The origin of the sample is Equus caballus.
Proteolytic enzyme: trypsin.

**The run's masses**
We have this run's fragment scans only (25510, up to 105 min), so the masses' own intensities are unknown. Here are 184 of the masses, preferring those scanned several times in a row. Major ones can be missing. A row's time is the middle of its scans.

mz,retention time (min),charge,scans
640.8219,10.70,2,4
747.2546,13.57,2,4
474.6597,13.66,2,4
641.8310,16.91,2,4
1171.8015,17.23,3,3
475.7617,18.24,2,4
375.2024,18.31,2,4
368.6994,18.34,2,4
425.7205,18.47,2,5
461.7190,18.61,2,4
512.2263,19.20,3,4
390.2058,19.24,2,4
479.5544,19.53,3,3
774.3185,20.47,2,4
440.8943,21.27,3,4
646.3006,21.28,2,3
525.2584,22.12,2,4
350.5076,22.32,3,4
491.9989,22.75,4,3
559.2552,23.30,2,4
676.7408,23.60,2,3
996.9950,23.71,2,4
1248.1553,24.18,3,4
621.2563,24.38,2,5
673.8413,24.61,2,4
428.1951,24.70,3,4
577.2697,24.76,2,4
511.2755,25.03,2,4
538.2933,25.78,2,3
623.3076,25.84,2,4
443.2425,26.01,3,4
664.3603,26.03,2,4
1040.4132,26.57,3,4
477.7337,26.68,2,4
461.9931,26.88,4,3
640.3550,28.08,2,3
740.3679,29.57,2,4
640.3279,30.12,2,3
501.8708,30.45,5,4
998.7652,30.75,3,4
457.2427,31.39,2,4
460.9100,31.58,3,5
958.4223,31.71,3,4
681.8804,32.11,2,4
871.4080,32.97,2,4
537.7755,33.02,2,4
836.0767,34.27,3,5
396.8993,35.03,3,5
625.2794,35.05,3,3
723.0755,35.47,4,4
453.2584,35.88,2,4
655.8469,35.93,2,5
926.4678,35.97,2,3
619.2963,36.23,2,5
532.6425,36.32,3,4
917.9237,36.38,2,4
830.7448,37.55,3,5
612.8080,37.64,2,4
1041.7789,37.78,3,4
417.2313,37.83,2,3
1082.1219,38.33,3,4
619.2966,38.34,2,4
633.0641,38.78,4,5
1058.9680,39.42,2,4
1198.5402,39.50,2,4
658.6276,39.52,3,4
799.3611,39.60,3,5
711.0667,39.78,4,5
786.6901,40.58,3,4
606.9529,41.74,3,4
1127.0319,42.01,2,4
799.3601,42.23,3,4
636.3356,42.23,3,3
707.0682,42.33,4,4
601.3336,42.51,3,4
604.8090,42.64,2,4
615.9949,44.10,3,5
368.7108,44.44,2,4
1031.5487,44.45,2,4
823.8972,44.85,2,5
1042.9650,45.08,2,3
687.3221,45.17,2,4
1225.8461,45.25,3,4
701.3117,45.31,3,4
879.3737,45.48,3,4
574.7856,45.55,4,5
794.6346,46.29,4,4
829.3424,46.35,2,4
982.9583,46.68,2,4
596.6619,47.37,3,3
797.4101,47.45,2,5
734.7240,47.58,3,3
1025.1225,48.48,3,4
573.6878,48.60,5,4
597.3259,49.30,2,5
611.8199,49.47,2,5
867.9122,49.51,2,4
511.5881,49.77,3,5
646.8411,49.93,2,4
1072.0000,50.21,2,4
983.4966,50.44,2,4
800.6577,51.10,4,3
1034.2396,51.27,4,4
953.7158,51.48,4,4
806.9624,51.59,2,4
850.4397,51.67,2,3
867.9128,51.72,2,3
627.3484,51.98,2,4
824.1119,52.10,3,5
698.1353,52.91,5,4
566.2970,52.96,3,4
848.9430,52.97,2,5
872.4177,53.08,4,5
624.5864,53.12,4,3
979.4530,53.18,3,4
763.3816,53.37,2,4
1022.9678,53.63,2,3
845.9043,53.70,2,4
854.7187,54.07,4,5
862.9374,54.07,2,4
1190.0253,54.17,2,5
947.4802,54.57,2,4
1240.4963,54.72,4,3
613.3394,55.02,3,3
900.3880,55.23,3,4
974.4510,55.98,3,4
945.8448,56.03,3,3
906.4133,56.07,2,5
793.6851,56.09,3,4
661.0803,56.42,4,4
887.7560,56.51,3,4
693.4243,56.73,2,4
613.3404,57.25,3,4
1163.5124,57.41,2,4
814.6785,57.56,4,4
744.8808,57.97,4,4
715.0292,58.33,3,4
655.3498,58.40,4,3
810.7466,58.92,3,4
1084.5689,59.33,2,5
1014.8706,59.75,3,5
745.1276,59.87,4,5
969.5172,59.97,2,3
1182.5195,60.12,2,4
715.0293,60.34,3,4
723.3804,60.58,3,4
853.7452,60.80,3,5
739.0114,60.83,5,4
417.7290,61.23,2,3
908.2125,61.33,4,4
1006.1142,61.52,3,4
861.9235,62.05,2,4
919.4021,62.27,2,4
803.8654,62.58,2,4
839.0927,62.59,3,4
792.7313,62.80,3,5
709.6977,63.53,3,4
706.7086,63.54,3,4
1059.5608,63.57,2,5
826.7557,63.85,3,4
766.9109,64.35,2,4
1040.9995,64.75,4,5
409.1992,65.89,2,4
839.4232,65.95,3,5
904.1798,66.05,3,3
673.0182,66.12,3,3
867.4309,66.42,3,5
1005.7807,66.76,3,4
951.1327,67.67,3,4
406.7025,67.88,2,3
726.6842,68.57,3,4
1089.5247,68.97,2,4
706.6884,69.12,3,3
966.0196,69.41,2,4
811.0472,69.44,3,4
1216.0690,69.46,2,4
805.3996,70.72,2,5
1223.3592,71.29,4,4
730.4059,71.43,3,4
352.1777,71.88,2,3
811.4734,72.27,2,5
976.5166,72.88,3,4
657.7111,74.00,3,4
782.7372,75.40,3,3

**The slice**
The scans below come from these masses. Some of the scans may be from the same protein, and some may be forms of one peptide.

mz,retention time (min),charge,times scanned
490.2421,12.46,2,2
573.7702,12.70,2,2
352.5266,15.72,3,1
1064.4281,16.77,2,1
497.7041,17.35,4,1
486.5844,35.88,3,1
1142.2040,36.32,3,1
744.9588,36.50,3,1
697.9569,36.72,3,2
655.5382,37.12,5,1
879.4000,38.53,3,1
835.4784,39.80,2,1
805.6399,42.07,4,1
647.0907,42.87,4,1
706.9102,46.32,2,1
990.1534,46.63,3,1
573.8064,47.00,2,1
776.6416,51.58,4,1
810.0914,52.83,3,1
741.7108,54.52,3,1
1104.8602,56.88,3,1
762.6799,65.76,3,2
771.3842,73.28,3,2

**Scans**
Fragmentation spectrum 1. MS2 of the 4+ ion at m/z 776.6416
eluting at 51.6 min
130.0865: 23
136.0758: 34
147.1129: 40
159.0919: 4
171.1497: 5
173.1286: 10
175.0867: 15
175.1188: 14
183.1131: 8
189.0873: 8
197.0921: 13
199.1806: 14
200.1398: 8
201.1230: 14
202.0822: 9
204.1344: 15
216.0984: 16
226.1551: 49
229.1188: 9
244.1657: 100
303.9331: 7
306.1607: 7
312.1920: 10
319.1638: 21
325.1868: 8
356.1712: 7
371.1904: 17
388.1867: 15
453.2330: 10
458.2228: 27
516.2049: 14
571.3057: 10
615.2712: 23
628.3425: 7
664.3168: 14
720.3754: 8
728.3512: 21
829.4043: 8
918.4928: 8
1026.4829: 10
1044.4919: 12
Possible peptides:
1. FAHC(+57.02)VITSQVVNSADEAKEVAFDVEIPK (0.90)
Source protein: Inter-alpha-trypsin inhibitor heavy chain H1 (ITIH1, A0A9L0S1S1)
Assignments:
147.1129	y1+ +K
244.1657	y2+ +P
918.4928	y8+
356.1712	b3+ +FAH
516.2049	b4+ +C(+57.02)
615.2712	b5+ +V
728.3512	b6+ +I
829.4043	b7+ +T
1044.4919	b9+ +SQ
130.0865	y1-NH3+
226.1551	y2-H2O+
1026.4829	b9-H2O+
458.2228	EAKE internal

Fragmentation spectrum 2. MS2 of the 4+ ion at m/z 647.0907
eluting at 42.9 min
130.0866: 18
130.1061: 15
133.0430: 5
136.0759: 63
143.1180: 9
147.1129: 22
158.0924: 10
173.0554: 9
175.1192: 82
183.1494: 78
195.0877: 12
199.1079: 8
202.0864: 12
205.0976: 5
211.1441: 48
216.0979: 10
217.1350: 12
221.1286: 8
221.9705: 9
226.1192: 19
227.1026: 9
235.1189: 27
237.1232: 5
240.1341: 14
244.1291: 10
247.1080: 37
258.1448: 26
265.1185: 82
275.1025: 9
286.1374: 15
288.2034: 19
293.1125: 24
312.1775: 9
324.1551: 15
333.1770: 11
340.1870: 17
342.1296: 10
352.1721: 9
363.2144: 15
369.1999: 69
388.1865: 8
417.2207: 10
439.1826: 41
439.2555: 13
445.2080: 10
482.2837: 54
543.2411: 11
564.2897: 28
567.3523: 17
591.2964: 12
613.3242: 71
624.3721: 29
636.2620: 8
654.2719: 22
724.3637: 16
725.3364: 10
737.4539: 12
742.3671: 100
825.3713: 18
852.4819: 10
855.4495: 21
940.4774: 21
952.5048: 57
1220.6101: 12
Possible peptides:
1. DGLKPIIDKPPEDSQPLEMLGHR (0.99)
Source protein: Inter-alpha-trypsin inhibitor heavy chain H1 (ITIH1, A0A9L0S1S1)
Assignments:
175.1192	y1+ +R
312.1775	y2+ +H
369.1999	y3+ +G
482.2837	y4+ +L
613.3242	y5+ +M
742.3671	y6+ +E
855.4495	y7+ +L
952.5048	y8+ +P
173.0554	b2+ +DG
286.1374	b3+ +L
624.3721	b6+ +KPI
737.4539	b7+ +I
852.4819	b8+ +D
158.0924	y1-NH3+
352.1721	y3-NH3+
725.3364	y6-NH3+
199.1079	b4-NH3++
258.1448	a3+
183.1494	PI-CO internal
195.0877	GH internal
211.1441	PI internal
216.0979	SQ internal
226.1192	QP internal
227.1026	PE internal
244.1291	DK internal
324.1551	PPE internal
340.1870	PLE internal
342.1296	PED internal
439.1826	PPED internal
439.2555	PIID internal
567.3523	PIIDK internal
654.2719	PPEDSQ internal

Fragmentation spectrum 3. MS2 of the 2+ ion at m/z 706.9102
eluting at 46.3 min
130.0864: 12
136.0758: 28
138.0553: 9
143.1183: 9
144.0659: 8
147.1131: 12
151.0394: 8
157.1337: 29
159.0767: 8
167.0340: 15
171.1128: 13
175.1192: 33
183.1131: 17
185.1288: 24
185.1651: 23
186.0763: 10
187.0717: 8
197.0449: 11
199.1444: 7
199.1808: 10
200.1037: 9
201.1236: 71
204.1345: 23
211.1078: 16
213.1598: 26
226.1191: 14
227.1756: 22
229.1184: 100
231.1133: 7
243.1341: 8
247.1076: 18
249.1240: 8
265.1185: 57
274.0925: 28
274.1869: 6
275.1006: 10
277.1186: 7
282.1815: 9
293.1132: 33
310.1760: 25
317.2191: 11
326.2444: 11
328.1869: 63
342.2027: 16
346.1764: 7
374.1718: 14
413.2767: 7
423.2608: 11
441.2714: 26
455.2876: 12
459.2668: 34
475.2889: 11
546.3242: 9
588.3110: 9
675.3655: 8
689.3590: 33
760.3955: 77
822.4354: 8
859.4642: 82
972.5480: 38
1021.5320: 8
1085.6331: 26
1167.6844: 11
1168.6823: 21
Possible peptides:
1. EVVLLVATEGQVR (0.99)
Source protein: Aggrecan core protein (ACAN, F7C3C6)
Assignments:
175.1192	y1+ +R
274.1869	y2+ +V
459.2668	y4+ +GQ
588.3110	y5+ +E
689.3590	y6+ +T
760.3955	y7+ +A
859.4642	y8+ +V
972.5480	y9+ +L
1085.6331	y10+ +L
229.1184	b2+ +EV
328.1869	b3+ +V
441.2714	b4+ +L
1167.6844	y11-NH3+
211.1078	b2-H2O+
310.1760	b3-H2O+
423.2608	b4-H2O+
201.1236	a2+
413.2767	a4+
143.1183	VA-CO internal
159.0767	EG-CO internal
171.1128	VA internal
185.1651	VL-CO internal
187.0717	EG internal
199.1444	VV internal
199.1808	LL-CO internal
213.1598	VL internal
227.1756	LL internal
326.2444	VLL internal
Further peaks fit a co-eluting peptide: EYVAQFEASALGK, 2+, precursor 706.85. Ions: y1+ 147.1131, y2+ 204.1345, b2+ 293.1132, y3+ 317.2191, y5+ 475.2889, y6+ 546.3242, y7+ 675.3655, y8+ 822.4354, y10+ 1021.5320

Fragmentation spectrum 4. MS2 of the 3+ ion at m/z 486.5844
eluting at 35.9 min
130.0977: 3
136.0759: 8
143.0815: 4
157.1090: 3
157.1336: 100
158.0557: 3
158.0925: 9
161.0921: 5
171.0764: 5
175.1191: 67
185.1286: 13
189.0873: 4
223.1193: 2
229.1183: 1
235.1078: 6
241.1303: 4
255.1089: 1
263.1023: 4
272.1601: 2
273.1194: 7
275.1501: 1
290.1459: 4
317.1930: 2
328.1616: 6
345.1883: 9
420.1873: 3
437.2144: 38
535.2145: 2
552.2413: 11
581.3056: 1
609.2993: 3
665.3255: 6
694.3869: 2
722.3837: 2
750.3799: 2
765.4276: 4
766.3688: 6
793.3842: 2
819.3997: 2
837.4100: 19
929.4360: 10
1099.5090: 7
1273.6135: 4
Possible peptides:
1. AISTRYTLDFDR (0.99)
Source protein: Aggrecan core protein (ACAN, F7C3C6)
Assignments:
175.1191	y1+ +R
290.1459	y2+ +D
437.2144	y3+ +F
552.2413	y4+ +D
665.3255	y5+ +L
766.3688	y6+ +T
929.4360	y7+ +Y
1273.6135	y10+ +STR
185.1286	b2+ +AI
272.1601	b3+ +S
157.1090	y1-H2O+
158.0925	y1-NH3+
273.1194	y2-NH3+
420.1873	y3-NH3+
535.2145	y4-NH3+
157.1336	a2+
161.0921	ST-CO internal
171.0764	ST-H2O internal
189.0873	ST internal
229.1183	LD internal
235.1078	DF-CO internal
263.1023	DF internal
345.1883	STR internal
136.0759	imm(Y)

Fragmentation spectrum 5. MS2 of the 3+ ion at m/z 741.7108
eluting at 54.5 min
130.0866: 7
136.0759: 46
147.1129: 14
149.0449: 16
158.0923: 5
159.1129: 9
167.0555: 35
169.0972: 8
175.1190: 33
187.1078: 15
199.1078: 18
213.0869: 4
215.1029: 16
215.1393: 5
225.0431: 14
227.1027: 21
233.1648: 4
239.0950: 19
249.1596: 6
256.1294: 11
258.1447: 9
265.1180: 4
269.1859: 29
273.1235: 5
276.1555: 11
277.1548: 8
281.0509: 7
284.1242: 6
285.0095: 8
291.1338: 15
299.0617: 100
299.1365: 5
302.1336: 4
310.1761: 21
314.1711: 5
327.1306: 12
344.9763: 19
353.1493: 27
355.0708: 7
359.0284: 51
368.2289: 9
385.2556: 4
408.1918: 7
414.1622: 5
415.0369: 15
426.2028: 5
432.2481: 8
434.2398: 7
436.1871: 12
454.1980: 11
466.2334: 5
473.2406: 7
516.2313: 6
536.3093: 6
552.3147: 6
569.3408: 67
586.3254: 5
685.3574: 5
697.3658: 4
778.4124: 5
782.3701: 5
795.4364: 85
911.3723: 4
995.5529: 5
Possible peptides:
1. VDVSDPDNSLSVSIPEPSPLR (0.90)
Source protein: Aggrecan core protein (ACAN, F7C3C6)
Assignments:
175.1190	y1+ +R
385.2556	y3+ +PL
569.3408	y5+ +PS
795.4364	y7+ +PE
995.5529	y9+ +SI
215.1029	b2+ +VD
314.1711	b3+ +V
516.2313	b5+ +SD
158.0923	y1-NH3+
368.2289	y3-NH3+
552.3147	y5-NH3+
778.4124	y7-NH3+
911.3723	b9-H2O+
187.1078	a2+
284.1242	DVS-H2O internal
302.1336	DVS internal
327.1306	PDN internal
414.1622	PDNS internal

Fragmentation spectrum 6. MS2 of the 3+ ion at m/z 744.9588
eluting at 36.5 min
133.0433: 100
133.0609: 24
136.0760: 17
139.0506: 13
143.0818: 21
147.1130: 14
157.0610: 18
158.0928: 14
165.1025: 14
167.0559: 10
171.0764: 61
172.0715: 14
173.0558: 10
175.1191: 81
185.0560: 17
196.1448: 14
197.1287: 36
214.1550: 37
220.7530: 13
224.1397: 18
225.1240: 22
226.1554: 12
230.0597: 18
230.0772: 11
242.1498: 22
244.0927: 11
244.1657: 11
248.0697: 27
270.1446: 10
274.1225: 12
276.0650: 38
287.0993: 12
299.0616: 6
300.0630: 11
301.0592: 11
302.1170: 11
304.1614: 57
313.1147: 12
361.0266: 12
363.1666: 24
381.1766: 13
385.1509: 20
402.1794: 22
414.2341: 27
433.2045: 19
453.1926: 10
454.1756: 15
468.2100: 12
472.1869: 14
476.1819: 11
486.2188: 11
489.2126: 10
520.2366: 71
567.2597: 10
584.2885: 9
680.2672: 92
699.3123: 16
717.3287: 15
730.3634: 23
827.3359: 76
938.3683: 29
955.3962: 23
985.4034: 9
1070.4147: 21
Possible peptides:
1. QLC(+57.02)SLDNGDC(+57.02)DQFC(+57.02)SEER (0.99)
Source protein: Coagulation factor X (F10, F6TDH5)
Assignments:
175.1191	y1+ +R
304.1614	y2+ +E
433.2045	y3+ +E
520.2366	y4+ +S
680.2672	y5+ +C(+57.02)
827.3359	y6+ +F
955.3962	y7+ +Q
1070.4147	y8+ +D
242.1498	b2+ +QL
402.1794	b3+ +C(+57.02)
489.2126	b4+ +S
717.3287	b6+ +LD
158.0928	y1-NH3+
938.3683	y7-NH3+
224.1397	b2-H2O+
225.1240	b2-NH3+
385.1509	b3-NH3+
472.1869	b4-NH3+
584.2885	b5-H2O+
699.3123	b6-H2O+
985.4034	b9-H2O+
214.1550	a2+
172.0715	NG internal
173.0558	GD internal
230.0597	C(+57.02)S-H2O internal
230.0772	DN internal
244.0927	DQ internal
248.0697	C(+57.02)S internal
274.1225	LC(+57.02) internal
276.0650	DC(+57.02) internal
287.0993	DNG internal
476.1819	C(+57.02)SLD internal
133.0433	imm(C(cam))

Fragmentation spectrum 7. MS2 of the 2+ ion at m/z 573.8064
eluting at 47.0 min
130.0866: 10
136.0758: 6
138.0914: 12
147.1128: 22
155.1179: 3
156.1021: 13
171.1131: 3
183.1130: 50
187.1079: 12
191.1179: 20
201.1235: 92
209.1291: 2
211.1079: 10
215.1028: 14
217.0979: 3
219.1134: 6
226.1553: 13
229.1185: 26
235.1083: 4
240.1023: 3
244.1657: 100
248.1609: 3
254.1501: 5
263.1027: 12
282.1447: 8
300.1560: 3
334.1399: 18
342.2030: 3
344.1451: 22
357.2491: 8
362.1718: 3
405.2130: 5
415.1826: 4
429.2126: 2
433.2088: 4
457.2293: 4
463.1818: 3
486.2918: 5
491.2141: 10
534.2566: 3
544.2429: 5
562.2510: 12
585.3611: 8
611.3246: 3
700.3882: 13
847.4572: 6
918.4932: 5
Relative to scan 1, this peptide measures about 1956.94 Da lighter. The peaks in common include scan 1's y1+, y2+ and y8+.
Possible peptides:
1. EVAFDVEIPK (0.99)
Source protein: Inter-alpha-trypsin inhibitor heavy chain H1 (ITIH1, A0A9L0S1S1)
Assignments:
147.1128	y1+ +K
244.1657	y2+ +P
357.2491	y3+ +I
486.2918	y4+ +E
585.3611	y5+ +V
700.3882	y6+ +D
847.4572	y7+ +F
918.4932	y8+ +A
229.1185	b2+ +EV
300.1560	b3+ +A
562.2510	b5+ +FD
130.0866	y1-NH3+
226.1553	y2-H2O+
211.1079	b2-H2O+
282.1447	b3-H2O+
429.2126	b4-H2O+
544.2429	b5-H2O+
201.1235	a2+
534.2566	a5+
171.1131	VA internal
187.1079	DV-CO internal
191.1179	AF-CO internal
215.1028	DV internal
219.1134	AF internal
235.1083	FD-CO internal
263.1027	FD internal
334.1399	AFD internal
342.2030	VEI internal
344.1451	DVE internal
362.1718	FDV internal
433.2088	VAFD internal
457.2293	DVEI internal
491.2141	FDVE internal

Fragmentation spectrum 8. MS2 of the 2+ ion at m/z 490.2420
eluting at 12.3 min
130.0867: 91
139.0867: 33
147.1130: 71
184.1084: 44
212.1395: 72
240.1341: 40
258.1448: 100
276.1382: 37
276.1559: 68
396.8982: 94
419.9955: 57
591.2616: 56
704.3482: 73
Possible peptides:
1. M(+15.99)KLEGEEK (0.99)
Source protein: Inter-alpha-trypsin inhibitor heavy chain H1 (ITIH1, A0A9L0S1S1)
Assignments:
147.1130	y1+ +K
276.1559	y2+ +E
591.2616	y5+ +EGE
704.3482	y6+ +L
276.1382	b2+ +M(+15.99)K
130.0867	y1-NH3+
258.1448	y2-H2O+
212.1395	b2-CH4SO+

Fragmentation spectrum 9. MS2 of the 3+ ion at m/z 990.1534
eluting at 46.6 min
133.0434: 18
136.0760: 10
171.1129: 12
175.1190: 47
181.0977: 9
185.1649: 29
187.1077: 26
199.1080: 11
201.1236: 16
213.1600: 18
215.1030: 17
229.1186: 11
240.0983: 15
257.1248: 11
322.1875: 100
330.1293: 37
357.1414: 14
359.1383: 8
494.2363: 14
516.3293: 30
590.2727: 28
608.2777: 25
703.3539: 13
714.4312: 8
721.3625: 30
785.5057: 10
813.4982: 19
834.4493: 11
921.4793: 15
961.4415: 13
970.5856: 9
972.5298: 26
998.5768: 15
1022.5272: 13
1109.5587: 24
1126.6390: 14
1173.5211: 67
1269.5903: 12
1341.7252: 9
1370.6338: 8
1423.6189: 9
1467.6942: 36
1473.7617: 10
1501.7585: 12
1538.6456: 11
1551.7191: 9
Possible peptides:
1. VLFRPTVGQQQSC(+57.02)PTC(+57.02)STSLLNGDFR (0.99)
Source protein: Inter-alpha-trypsin inhibitor heavy chain H1 (ITIH1, A0A9L0S1S1)
Assignments:
175.1190	y1+ +R
322.1875	y2+ +F
494.2363	y4+ +GD
608.2777	y5+ +N
721.3625	y6+ +L
834.4493	y7+ +L
921.4793	y8+ +S
1022.5272	y9+ +T
1109.5587	y10+ +S
1269.5903	y11+ +C(+57.02)
1370.6338	y12+ +T
1467.6942	y13+ +P
213.1600	b2+ +VL
516.3293	b4+ +FR
714.4312	b6+ +PT
813.4982	b7+ +V
998.5768	b9+ +GQ
1126.6390	b10+ +Q
1341.7252	b12+ +QS
1501.7585	b13+ +C(+57.02)
590.2727	y5-H2O+
703.3539	y6-H2O+
185.1649	a2+
785.5057	a7+
970.5856	a9+
1473.7617	a13+
171.1129	PT-CO internal
181.0977	PT-H2O internal
199.1080	PT internal
201.1236	TV internal
257.1248	QQ internal
359.1383	C(+57.02)PT internal
133.0434	imm(C(cam))

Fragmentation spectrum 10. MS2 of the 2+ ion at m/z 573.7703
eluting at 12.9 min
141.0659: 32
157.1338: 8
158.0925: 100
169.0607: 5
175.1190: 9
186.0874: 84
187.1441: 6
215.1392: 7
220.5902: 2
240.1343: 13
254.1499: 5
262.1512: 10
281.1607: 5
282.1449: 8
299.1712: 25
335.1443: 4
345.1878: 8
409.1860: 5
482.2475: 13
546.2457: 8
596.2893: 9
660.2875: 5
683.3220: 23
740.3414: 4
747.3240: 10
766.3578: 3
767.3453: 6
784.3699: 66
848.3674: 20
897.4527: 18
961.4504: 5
Possible peptides:
1. NAITSNHM(+15.99)SR (0.99)
Source protein: Complement factor H (CFH, F6ZQ77)
Assignments:
175.1190	y1+ +R
262.1512	y2+ +S
409.1860	y3+ +M(+15.99)
546.2457	y4+ +H
660.2875	y5+ +N
747.3240	y6+ +S
848.3674	y7+ +T
961.4504	y8+ +I
186.0874	b2+ +NA
299.1712	b3+ +I
345.1878	y3-CH4SO+
482.2475	y4-CH4SO+
596.2893	y5-CH4SO+
683.3220	y6-CH4SO+
784.3699	y7-CH4SO+
897.4527	y8-CH4SO+
169.0607	b2-NH3+
281.1607	b3-H2O+
282.1449	b3-NH3+
158.0925	a2+
187.1441	IT-CO internal
215.1392	IT internal

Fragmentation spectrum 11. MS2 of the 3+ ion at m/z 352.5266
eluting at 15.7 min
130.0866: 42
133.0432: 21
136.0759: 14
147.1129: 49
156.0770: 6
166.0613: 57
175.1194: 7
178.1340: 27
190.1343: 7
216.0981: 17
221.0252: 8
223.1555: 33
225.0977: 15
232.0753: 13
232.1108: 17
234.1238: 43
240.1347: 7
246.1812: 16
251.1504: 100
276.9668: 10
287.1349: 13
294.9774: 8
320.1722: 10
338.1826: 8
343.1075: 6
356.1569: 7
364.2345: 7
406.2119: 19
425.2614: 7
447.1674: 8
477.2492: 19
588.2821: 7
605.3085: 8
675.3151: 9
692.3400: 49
Possible peptides:
1. HLLDAC(+57.02)KAK (0.90)
Source protein: Ankyrin repeat domain 34C (ANKRD34C, F6R3L8)
Assignments:
147.1129	y1+ +K
692.3400	y6+
251.1504	b2+ +HL
364.2345	b3+ +L
240.1347	b4++ +D
130.0866	y1-NH3+
675.3151	y6-NH3+
223.1555	a2+
232.0753	AC(+57.02) internal
133.0432	imm(C(cam))

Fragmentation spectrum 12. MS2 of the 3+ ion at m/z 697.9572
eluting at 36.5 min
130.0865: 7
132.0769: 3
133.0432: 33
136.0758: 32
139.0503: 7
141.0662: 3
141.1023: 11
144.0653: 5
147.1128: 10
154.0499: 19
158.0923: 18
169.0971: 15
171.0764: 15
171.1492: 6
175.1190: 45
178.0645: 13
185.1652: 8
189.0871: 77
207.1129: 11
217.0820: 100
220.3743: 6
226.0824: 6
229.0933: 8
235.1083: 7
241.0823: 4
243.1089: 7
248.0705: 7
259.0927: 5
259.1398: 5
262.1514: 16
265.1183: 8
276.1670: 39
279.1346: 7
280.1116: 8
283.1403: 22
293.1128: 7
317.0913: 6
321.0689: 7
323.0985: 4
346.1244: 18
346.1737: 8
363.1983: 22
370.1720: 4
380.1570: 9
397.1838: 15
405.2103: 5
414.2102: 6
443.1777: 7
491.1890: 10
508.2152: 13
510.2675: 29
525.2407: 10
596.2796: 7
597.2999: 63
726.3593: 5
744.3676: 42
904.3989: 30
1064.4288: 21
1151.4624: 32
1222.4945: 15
Possible peptides:
1. SEEPANNQASC(+57.02)C(+57.02)FSFTSR (0.99)
Source protein: C-C motif chemokine (F6RLX6)
Assignments:
175.1190	y1+ +R
262.1514	y2+ +S
363.1983	y3+ +T
510.2675	y4+ +F
597.2999	y5+ +S
744.3676	y6+ +F
904.3989	y7+ +C(+57.02)
1064.4288	y8+ +C(+57.02)
1151.4624	y9+ +S
1222.4945	y10+ +A
217.0820	b2+ +SE
346.1244	b3+ +E
443.1777	b4+ +P
158.0923	y1-NH3+
346.1737	y3-NH3+
726.3593	y6-H2O+
189.0871	a2+
141.1023	PA-CO internal
169.0971	PA internal
207.1129	FS-CO internal
229.0933	NN internal
235.1083	FS internal
241.0823	EE-H2O internal
243.1089	NQ internal
248.0705	SC(+57.02) internal
259.0927	EE internal
283.1403	PAN internal
321.0689	C(+57.02)C(+57.02) internal
397.1838	PANN internal
525.2407	PANNQ internal
596.2796	PANNQA internal
133.0432	imm(C(cam))

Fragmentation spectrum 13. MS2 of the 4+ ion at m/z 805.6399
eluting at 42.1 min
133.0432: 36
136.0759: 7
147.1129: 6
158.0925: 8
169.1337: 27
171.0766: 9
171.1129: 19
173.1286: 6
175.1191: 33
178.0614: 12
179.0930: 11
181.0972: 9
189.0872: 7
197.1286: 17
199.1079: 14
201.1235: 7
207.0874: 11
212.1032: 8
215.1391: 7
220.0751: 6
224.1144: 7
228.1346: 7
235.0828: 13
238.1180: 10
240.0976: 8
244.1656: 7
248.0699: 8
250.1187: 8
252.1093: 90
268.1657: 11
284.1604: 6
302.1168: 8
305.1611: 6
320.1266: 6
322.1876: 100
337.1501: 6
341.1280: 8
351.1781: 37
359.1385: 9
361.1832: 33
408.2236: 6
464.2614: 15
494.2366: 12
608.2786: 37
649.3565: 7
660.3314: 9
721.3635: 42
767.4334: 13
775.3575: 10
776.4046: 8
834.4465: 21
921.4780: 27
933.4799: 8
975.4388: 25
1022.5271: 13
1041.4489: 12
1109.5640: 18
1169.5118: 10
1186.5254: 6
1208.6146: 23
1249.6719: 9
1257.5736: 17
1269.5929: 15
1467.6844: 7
Relative to scan 9, this peptide measures about 251.09 Da heavier. The peaks in common include that scan's y5+, y6+, y7+, y8+, y9+, y10+, y11+ and y13+. Shifted by that mass: scan 9's b2+ to 464.2614 (b4+ here), b4+ to 767.4334 (b6+ here), b9+ to 1249.6719 (b11+ here).
Possible peptides:
1. (+57.02)-GHVLFRPTVGQQQSC(+57.02)PTC(+57.02)STSLLNGDFR (0.75)
2. something else (0.25)
Source protein: Inter-alpha-trypsin inhibitor heavy chain H1 (ITIH1, A0A9L0S1S1), if the peptide is right
Assignments:
175.1191	y1+ +R
322.1876	y2+ +F
494.2366	y4+ +GD
608.2786	y5+ +N
721.3635	y6+ +L
361.1832	y6++
834.4465	y7+ +L
921.4780	y8+ +S
1022.5271	y9+ +T
1109.5640	y10+ +S
1269.5929	y11+ +C(+57.02)
1467.6844	y13+ +PT
252.1093	b2+ +(+57.02)-GH
351.1781	b3+ +V
464.2614	b4+ +L
767.4334	b6+ +FR
1249.6719	b11+
158.0925	y1-NH3+
305.1611	y2-NH3+
1041.4489	y18-NH3++
224.1144	a2+
171.0766	ST-H2O internal
171.1129	PT-CO internal
173.1286	TV-CO internal
181.0972	PT-H2O internal
189.0872	ST internal
199.1079	PT internal
201.1235	TV internal
220.0751	SC(+57.02)-CO internal
228.1346	LN internal
248.0699	SC(+57.02) internal
320.1266	GDF internal
341.1280	C(+57.02)PT-H2O internal
359.1385	C(+57.02)PT internal
133.0432	imm(C(cam))

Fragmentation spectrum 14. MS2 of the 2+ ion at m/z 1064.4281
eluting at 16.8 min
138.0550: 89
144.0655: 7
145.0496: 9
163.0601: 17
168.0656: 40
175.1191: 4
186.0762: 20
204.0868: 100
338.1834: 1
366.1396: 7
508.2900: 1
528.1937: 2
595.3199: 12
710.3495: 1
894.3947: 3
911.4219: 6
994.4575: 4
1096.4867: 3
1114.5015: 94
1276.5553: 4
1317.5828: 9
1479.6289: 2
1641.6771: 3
Possible peptides:
1. SN(+1216.42)DSGIYR (0.90)
Source protein: Aggrecan core protein (ACAN, F7C3C6)
Assignments:
175.1191	y1+ +R
338.1834	y2+ +Y
508.2900	y4+ +GI
595.3199	y5+ +S
710.3495	y6+ +D
138.0550	HexNAc fragment oxonium
144.0655	HexNAc fragment oxonium
168.0656	HexNAc-2H2O oxonium
186.0762	HexNAc-H2O oxonium
204.0868	HexNAc oxonium
366.1396	HexHexNAc oxonium
528.1937	Hex2HexNAc oxonium
911.4219	Y0+
1114.5015	Y1+
1317.5828	Y2+
1479.6289	Y3+
1641.6771	Y4+

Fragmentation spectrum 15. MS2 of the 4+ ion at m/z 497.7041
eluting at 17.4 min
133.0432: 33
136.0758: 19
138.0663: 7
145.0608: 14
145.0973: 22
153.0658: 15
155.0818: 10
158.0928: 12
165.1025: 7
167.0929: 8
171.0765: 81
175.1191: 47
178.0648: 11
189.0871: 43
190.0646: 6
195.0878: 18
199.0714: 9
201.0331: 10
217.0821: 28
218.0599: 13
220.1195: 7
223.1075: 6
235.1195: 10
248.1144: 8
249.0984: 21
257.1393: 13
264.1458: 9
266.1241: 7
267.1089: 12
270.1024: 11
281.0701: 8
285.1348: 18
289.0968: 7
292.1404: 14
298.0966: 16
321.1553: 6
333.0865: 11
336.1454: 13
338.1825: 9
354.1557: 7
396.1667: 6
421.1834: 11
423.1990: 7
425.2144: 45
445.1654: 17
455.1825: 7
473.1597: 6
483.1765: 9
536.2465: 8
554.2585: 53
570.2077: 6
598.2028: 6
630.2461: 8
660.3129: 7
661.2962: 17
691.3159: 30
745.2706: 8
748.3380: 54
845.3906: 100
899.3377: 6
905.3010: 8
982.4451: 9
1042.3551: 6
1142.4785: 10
Possible peptides:
1. TDGC(+57.02)QHFC(+57.02)HPGHESYR (0.99)
Source protein: Vitamin K-dependent protein Z (PROZ, F6SR87)
Assignments:
175.1191	y1+ +R
338.1825	y2+ +Y
425.2144	y3+ +S
554.2585	y4+ +E
691.3159	y5+ +H
748.3380	y6+ +G
845.3906	y7+ +P
423.1990	y7++
982.4451	y8+ +H
1142.4785	y9+ +C(+57.02)
217.0821	b2+ +TD
158.0928	y1-NH3+
321.1553	y2-NH3+
536.2465	y4-H2O+
199.0714	b2-H2O+
189.0871	a2+
155.0818	PG internal
167.0929	GH-CO internal
190.0646	GC(+57.02)-CO internal
195.0878	GH internal
218.0599	GC(+57.02) internal
235.1195	HP internal
249.0984	HE-H2O internal
257.1393	HF-CO internal
266.1241	QH internal
267.1089	HE internal
270.1024	C(+57.02)H-CO internal
285.1348	HF internal
289.0968	C(+57.02)Q internal
292.1404	HPG internal
298.0966	C(+57.02)H internal
333.0865	DGC(+57.02) internal
421.1834	PGHE internal
445.1654	HFC(+57.02) internal
483.1765	GC(+57.02)QH internal
133.0432	imm(C(cam))
136.0758	imm(Y)

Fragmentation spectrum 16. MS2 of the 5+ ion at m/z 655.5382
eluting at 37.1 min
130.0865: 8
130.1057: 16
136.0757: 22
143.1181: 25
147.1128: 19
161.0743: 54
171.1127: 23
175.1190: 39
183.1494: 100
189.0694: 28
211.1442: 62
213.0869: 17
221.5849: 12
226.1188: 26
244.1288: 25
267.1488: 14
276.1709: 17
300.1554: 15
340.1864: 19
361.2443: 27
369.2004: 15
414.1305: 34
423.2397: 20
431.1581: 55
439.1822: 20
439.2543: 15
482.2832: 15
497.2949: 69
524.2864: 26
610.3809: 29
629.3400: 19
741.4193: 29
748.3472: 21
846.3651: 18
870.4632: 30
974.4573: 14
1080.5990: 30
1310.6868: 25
Possible peptides:
1. GMEDKDGLKPIIDKPPEDSQPLEMLGHRK (0.90)
Source protein: Inter-alpha-trypsin inhibitor heavy chain H1 (ITIH1, A0A9L0S1S1)
Assignments:
147.1128	y1+ +K
497.2949	y4+ +GHR
610.3809	y5+ +L
741.4193	y6+ +M
870.4632	y7+ +E
1080.5990	y9+ +PL
189.0694	b2+ +GM
846.3651	b8+
974.4573	b9+ +K
130.0865	y1-NH3+
161.0743	a2+
340.1864	PLE internal
439.1822	PPED internal
439.2543	PIID internal

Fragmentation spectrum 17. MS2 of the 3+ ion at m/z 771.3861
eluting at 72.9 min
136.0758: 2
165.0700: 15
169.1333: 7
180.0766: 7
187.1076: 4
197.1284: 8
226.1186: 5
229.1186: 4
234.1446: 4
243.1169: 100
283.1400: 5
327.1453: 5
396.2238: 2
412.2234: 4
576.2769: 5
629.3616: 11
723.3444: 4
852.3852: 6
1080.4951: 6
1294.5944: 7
Possible peptides:
1. (-17.03)-QLVDHFEIDVDIFEPQGISK (0.90)
Source protein: Inter-alpha-trypsin inhibitor heavy chain H1 (ITIH1, A0A9L0S1S1)
Assignments:
234.1446	y2+ +SK
629.3616	y6+
576.2769	b5+
723.3444	b6+ +F
852.3852	b7+ +E
1080.4951	b9+ +ID
1294.5944	b11+ +VD
197.1284	a2+
283.1400	PQG internal
396.2238	PQGI internal

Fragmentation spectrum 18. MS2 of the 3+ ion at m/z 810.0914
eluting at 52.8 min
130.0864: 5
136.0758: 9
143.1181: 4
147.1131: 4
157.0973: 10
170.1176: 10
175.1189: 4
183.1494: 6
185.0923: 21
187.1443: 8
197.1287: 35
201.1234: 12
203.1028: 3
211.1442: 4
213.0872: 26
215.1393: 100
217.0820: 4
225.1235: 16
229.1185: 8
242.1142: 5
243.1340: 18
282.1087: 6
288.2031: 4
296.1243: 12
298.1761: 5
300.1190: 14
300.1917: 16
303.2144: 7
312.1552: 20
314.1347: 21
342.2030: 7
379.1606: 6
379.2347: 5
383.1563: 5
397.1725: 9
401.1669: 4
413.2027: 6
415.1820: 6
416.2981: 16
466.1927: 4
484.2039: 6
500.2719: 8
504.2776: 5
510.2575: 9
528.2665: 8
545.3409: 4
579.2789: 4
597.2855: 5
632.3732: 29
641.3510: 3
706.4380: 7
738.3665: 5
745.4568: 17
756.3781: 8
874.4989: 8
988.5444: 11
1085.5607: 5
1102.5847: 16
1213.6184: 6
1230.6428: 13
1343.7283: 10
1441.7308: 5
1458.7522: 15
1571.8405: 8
Possible peptides:
1. EISPDTTLLDLQNNEISELRK (0.98)
Source protein: Biglycan (BGN, O46403)
Assignments:
147.1131	y1+ +K
303.2144	y2+ +R
416.2981	y3+ +L
545.3409	y4+ +E
632.3732	y5+ +S
745.4568	y6+ +I
874.4989	y7+ +E
988.5444	y8+ +N
1102.5847	y9+ +N
1230.6428	y10+ +Q
1343.7283	y11+ +L
1458.7522	y12+ +D
1571.8405	y13+ +L
243.1340	b2+ +EI
130.0864	y1-NH3+
1085.5607	y9-NH3+
1213.6184	y10-NH3+
1441.7308	y12-NH3+
225.1235	b2-H2O+
312.1552	b3-H2O+
215.1393	a2+
157.0973	SP-CO internal
185.0923	SP internal
201.1234	IS internal
203.1028	TT internal
213.0872	PD internal
217.0820	DT internal
229.1185	LD internal
282.1087	SPD-H2O internal
296.1243	PDT-H2O internal
298.1761	ISP internal
300.1190	SPD internal
314.1347	PDT internal
342.2030	LLD internal
401.1669	SPDT internal
413.2027	ISPD internal
415.1820	PDTT internal
528.2665	PDTTL internal
641.3510	PDTTLL internal

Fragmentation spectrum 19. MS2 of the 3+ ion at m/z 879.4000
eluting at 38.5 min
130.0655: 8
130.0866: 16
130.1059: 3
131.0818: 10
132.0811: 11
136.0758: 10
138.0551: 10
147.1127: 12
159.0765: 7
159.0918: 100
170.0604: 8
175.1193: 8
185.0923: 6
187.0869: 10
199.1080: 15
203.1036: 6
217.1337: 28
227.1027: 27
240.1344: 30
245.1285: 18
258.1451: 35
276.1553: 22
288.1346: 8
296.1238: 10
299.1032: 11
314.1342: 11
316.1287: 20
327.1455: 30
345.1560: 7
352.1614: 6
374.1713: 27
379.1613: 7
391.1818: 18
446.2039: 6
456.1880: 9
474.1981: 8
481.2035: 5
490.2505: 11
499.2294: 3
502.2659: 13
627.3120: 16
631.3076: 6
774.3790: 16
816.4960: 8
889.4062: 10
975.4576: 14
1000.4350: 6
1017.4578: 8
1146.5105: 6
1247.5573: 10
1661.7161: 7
Possible peptides:
1. GTWEKPFEPESTTEQDFHVDEK (0.99)
Source protein: a variant or close relative of Serpin family A member 1 (SERPINA1, A0A5F5PRE7)
Assignments:
147.1127	y1+ +K
276.1553	y2+ +E
391.1818	y3+ +D
490.2505	y4+ +V
627.3120	y5+ +H
774.3790	y6+ +F
889.4062	y7+ +D
1017.4578	y8+ +Q
1146.5105	y9+ +E
1247.5573	y10+ +T
1661.7161	y14+
159.0765	b2+ +GT
345.1560	b3+ +W
474.1981	b4+ +E
975.4576	b8+
130.0866	y1-NH3+
258.1451	y2-H2O+
187.0869	y3-H2O++
1000.4350	y8-NH3+
327.1455	b3-H2O+
456.1880	b4-H2O+
131.0818	a2+
446.2039	a4+
185.0923	TT-H2O internal
199.1080	EP-CO internal
203.1036	TT internal
217.1337	PF-CO internal
227.1027	EP internal
245.1285	PF internal
288.1346	TW internal
296.1238	PES-H2O internal
314.1342	PES internal
316.1287	WE internal
352.1614	HVD internal
374.1713	PFE internal
481.2035	HVDE internal
499.2294	DFHV internal
502.2659	EKPF internal
159.0918	imm(W)

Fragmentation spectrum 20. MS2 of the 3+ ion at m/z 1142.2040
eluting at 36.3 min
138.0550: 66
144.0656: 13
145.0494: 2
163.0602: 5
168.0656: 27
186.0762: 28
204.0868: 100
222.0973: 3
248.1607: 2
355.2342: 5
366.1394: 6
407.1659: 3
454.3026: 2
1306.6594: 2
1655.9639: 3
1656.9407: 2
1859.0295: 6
Possible peptides:
1. LLQVVYLHTNNITK, glycosylated (about 1769 Da of glycan, composition uncertain) (0.90)
Source protein: Biglycan (BGN, O46403)
Assignments:
248.1607	y2+ +TK
355.2342	b3+ +LLQ
454.3026	b4+ +V
138.0550	HexNAc fragment oxonium
144.0656	HexNAc fragment oxonium
168.0656	HexNAc-2H2O oxonium
186.0762	HexNAc-H2O oxonium
204.0868	HexNAc oxonium
366.1394	HexHexNAc oxonium
1655.9639	Y0+
1859.0295	Y1+

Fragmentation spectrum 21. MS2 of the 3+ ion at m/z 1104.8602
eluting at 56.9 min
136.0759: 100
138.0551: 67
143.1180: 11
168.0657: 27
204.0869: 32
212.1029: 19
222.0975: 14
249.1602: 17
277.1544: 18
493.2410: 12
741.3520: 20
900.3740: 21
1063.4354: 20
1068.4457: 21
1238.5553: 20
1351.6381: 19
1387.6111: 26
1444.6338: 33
Possible peptides:
1. SLGPHSC(+57.02)SANGLGLYLIQGPNLYC(+57.02)YSDVEK (0.60)
2. something else (0.40)
Source protein: Hemopexin (HPX, F6X1I8), if the peptide is right
Assignments:
900.3740	y7+
1063.4354	y8+ +Y
1387.6111	y11+ +PNL
1444.6338	y12+ +G
1068.4457	b11+
1238.5553	b13+ +LG
1351.6381	b14+ +L
212.1029	PN internal
249.1602	LY-CO internal
277.1544	LY internal
136.0759	imm(Y)

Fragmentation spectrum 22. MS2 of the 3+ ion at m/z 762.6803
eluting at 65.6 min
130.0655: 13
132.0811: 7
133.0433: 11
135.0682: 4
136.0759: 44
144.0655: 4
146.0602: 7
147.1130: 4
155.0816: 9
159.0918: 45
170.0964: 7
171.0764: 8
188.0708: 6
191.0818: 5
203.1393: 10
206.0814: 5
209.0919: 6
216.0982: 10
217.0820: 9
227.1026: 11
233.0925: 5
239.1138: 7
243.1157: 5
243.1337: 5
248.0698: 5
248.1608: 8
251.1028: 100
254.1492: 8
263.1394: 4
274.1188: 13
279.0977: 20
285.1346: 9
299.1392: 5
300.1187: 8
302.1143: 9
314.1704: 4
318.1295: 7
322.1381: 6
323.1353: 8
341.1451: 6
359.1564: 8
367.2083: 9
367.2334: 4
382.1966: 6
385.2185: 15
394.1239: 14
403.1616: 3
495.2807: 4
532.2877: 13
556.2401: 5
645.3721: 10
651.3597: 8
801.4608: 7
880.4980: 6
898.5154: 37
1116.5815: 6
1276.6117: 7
Possible peptides:
1. DYDWTSELC(+57.02)SMPGVIFHTK (0.99)
Source protein: C-C motif chemokine (F6RLX6)
Assignments:
147.1130	y1+ +K
248.1608	y2+ +T
385.2185	y3+ +H
532.2877	y4+ +F
645.3721	y5+ +I
801.4608	y7+ +GV
898.5154	y8+ +P
1116.5815	y10+ +SM
1276.6117	y11+ +C(+57.02)
279.0977	b2+ +DY
394.1239	b3+ +D
367.2083	y3-H2O+
880.4980	y8-H2O+
251.1028	a2+
155.0816	PG internal
217.0820	SE internal
239.1138	HT internal
243.1337	EL internal
248.0698	C(+57.02)S internal
254.1492	PGV internal
274.1188	DW-CO internal
285.1346	FH internal
300.1187	TSE-H2O internal
302.1143	DW internal
318.1295	TSE internal
367.2334	PGVI internal
403.1616	DWT internal
651.3597	PGVIFH internal
133.0433	imm(C(cam))
136.0759	imm(Y)
159.0918	imm(W)

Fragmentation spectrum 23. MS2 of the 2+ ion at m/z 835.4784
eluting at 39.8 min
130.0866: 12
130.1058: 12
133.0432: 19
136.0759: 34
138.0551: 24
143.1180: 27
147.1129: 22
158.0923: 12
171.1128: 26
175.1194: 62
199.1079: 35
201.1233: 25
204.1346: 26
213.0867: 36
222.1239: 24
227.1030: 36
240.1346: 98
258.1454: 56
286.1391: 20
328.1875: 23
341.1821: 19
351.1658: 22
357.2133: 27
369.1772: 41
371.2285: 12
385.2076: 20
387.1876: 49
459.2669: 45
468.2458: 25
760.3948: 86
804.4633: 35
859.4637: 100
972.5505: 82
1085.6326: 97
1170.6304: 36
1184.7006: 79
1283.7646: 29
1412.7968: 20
Against scan 3, this peptide measures about 257.14 Da heavier. Shared peaks include that scan's y1+, y4+, y7+, y8+, y9+ and y10+.
Possible peptides:
1. EKEVVLLVATEGQVR (0.99)
Source protein: Aggrecan core protein (ACAN, F7C3C6)
Assignments:
175.1194	y1+ +R
459.2669	y4+ +GQV
760.3948	y7+ +ATE
859.4637	y8+ +V
972.5505	y9+ +L
1085.6326	y10+ +L
1184.7006	y11+ +V
1283.7646	y12+ +V
1412.7968	y13+ +E
258.1454	b2+ +EK
387.1876	b3+ +E
158.0923	y1-NH3+
240.1346	b2-H2O+
369.1772	b3-H2O+
468.2458	b4-H2O+
143.1180	VA-CO internal
171.1128	VA internal
328.1875	EVV internal
357.2133	KEV internal

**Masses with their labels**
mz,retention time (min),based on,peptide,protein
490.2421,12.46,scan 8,M(+15.99)KLEGEEK,ITIH1
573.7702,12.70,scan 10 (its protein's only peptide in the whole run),NAITSNHM(+15.99)SR,CFH (rests on one peptide)
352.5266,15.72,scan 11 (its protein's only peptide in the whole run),HLLDAC(+57.02)KAK,ANKRD34C (rests on one peptide)
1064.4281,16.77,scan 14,SN(+1216.42)DSGIYR,ACAN
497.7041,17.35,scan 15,TDGC(+57.02)QHFC(+57.02)HPGHESYR,PROZ
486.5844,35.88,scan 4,AISTRYTLDFDR,ACAN
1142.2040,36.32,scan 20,LLQVVYLHTNNITK carrying about 1769 Da of N-glycan of unsettled composition,BGN
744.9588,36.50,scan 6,QLC(+57.02)SLDNGDC(+57.02)DQFC(+57.02)SEER,F10
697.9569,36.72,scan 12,SEEPANNQASC(+57.02)C(+57.02)FSFTSR,C-C motif chemokine (F6RLX6)
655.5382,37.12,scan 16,GMEDKDGLKPIIDKPPEDSQPLEMLGHRK,ITIH1
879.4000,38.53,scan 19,GTWEKPFEPESTTEQDFHVDEK,a variant or close relative of SERPINA1
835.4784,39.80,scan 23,EKEVVLLVATEGQVR,ACAN
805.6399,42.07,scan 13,(+57.02)-GHVLFRPTVGQQQSC(+57.02)PTC(+57.02)STSLLNGDFR (uncertain),"ITIH1, if the peptide is right"
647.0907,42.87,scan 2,DGLKPIIDKPPEDSQPLEMLGHR,ITIH1
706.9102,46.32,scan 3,EVVLLVATEGQVR,ACAN
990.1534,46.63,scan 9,VLFRPTVGQQQSC(+57.02)PTC(+57.02)STSLLNGDFR,ITIH1
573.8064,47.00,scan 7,EVAFDVEIPK,ITIH1
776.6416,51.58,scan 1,FAHC(+57.02)VITSQVVNSADEAKEVAFDVEIPK,ITIH1
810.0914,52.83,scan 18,EISPDTTLLDLQNNEISELRK,BGN
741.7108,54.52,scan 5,VDVSDPDNSLSVSIPEPSPLR,ACAN
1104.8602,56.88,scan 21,SLGPHSC(+57.02)SANGLGLYLIQGPNLYC(+57.02)YSDVEK (uncertain),"HPX, if the peptide is right"
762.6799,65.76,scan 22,DYDWTSELC(+57.02)SMPGVIFHTK,C-C motif chemokine (F6RLX6)
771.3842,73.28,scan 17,(-17.03)-QLVDHFEIDVDIFEPQGISK,ITIH1

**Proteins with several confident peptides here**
- Scans 1, 2, 7, 8, 9, 16 and 17: 7 peptides of Inter-alpha-trypsin inhibitor heavy chain H1 (ITIH1, A0A9L0S1S1). These scans cover residues 65-92, 184-203, 231-256, 578-585 and 612-640 of its 908 residues. Scan 13 may belong here too.
- Scans 3, 4, 5, 14 and 23: 5 peptides of Aggrecan core protein (ACAN, F7C3C6). These scans cover residues 20-40, 81-95, 125-132 and 159-170 of its 2665 residues.
- Scans 12 and 22: 2 peptides of C-C motif chemokine (F6RLX6). These scans cover residues 93-110 and 119-137 of its 163 residues.
- Scans 18 and 20: 2 peptides of Biglycan (BGN, O46403). These scans cover residues 91-111 and 305-318 of its 372 residues.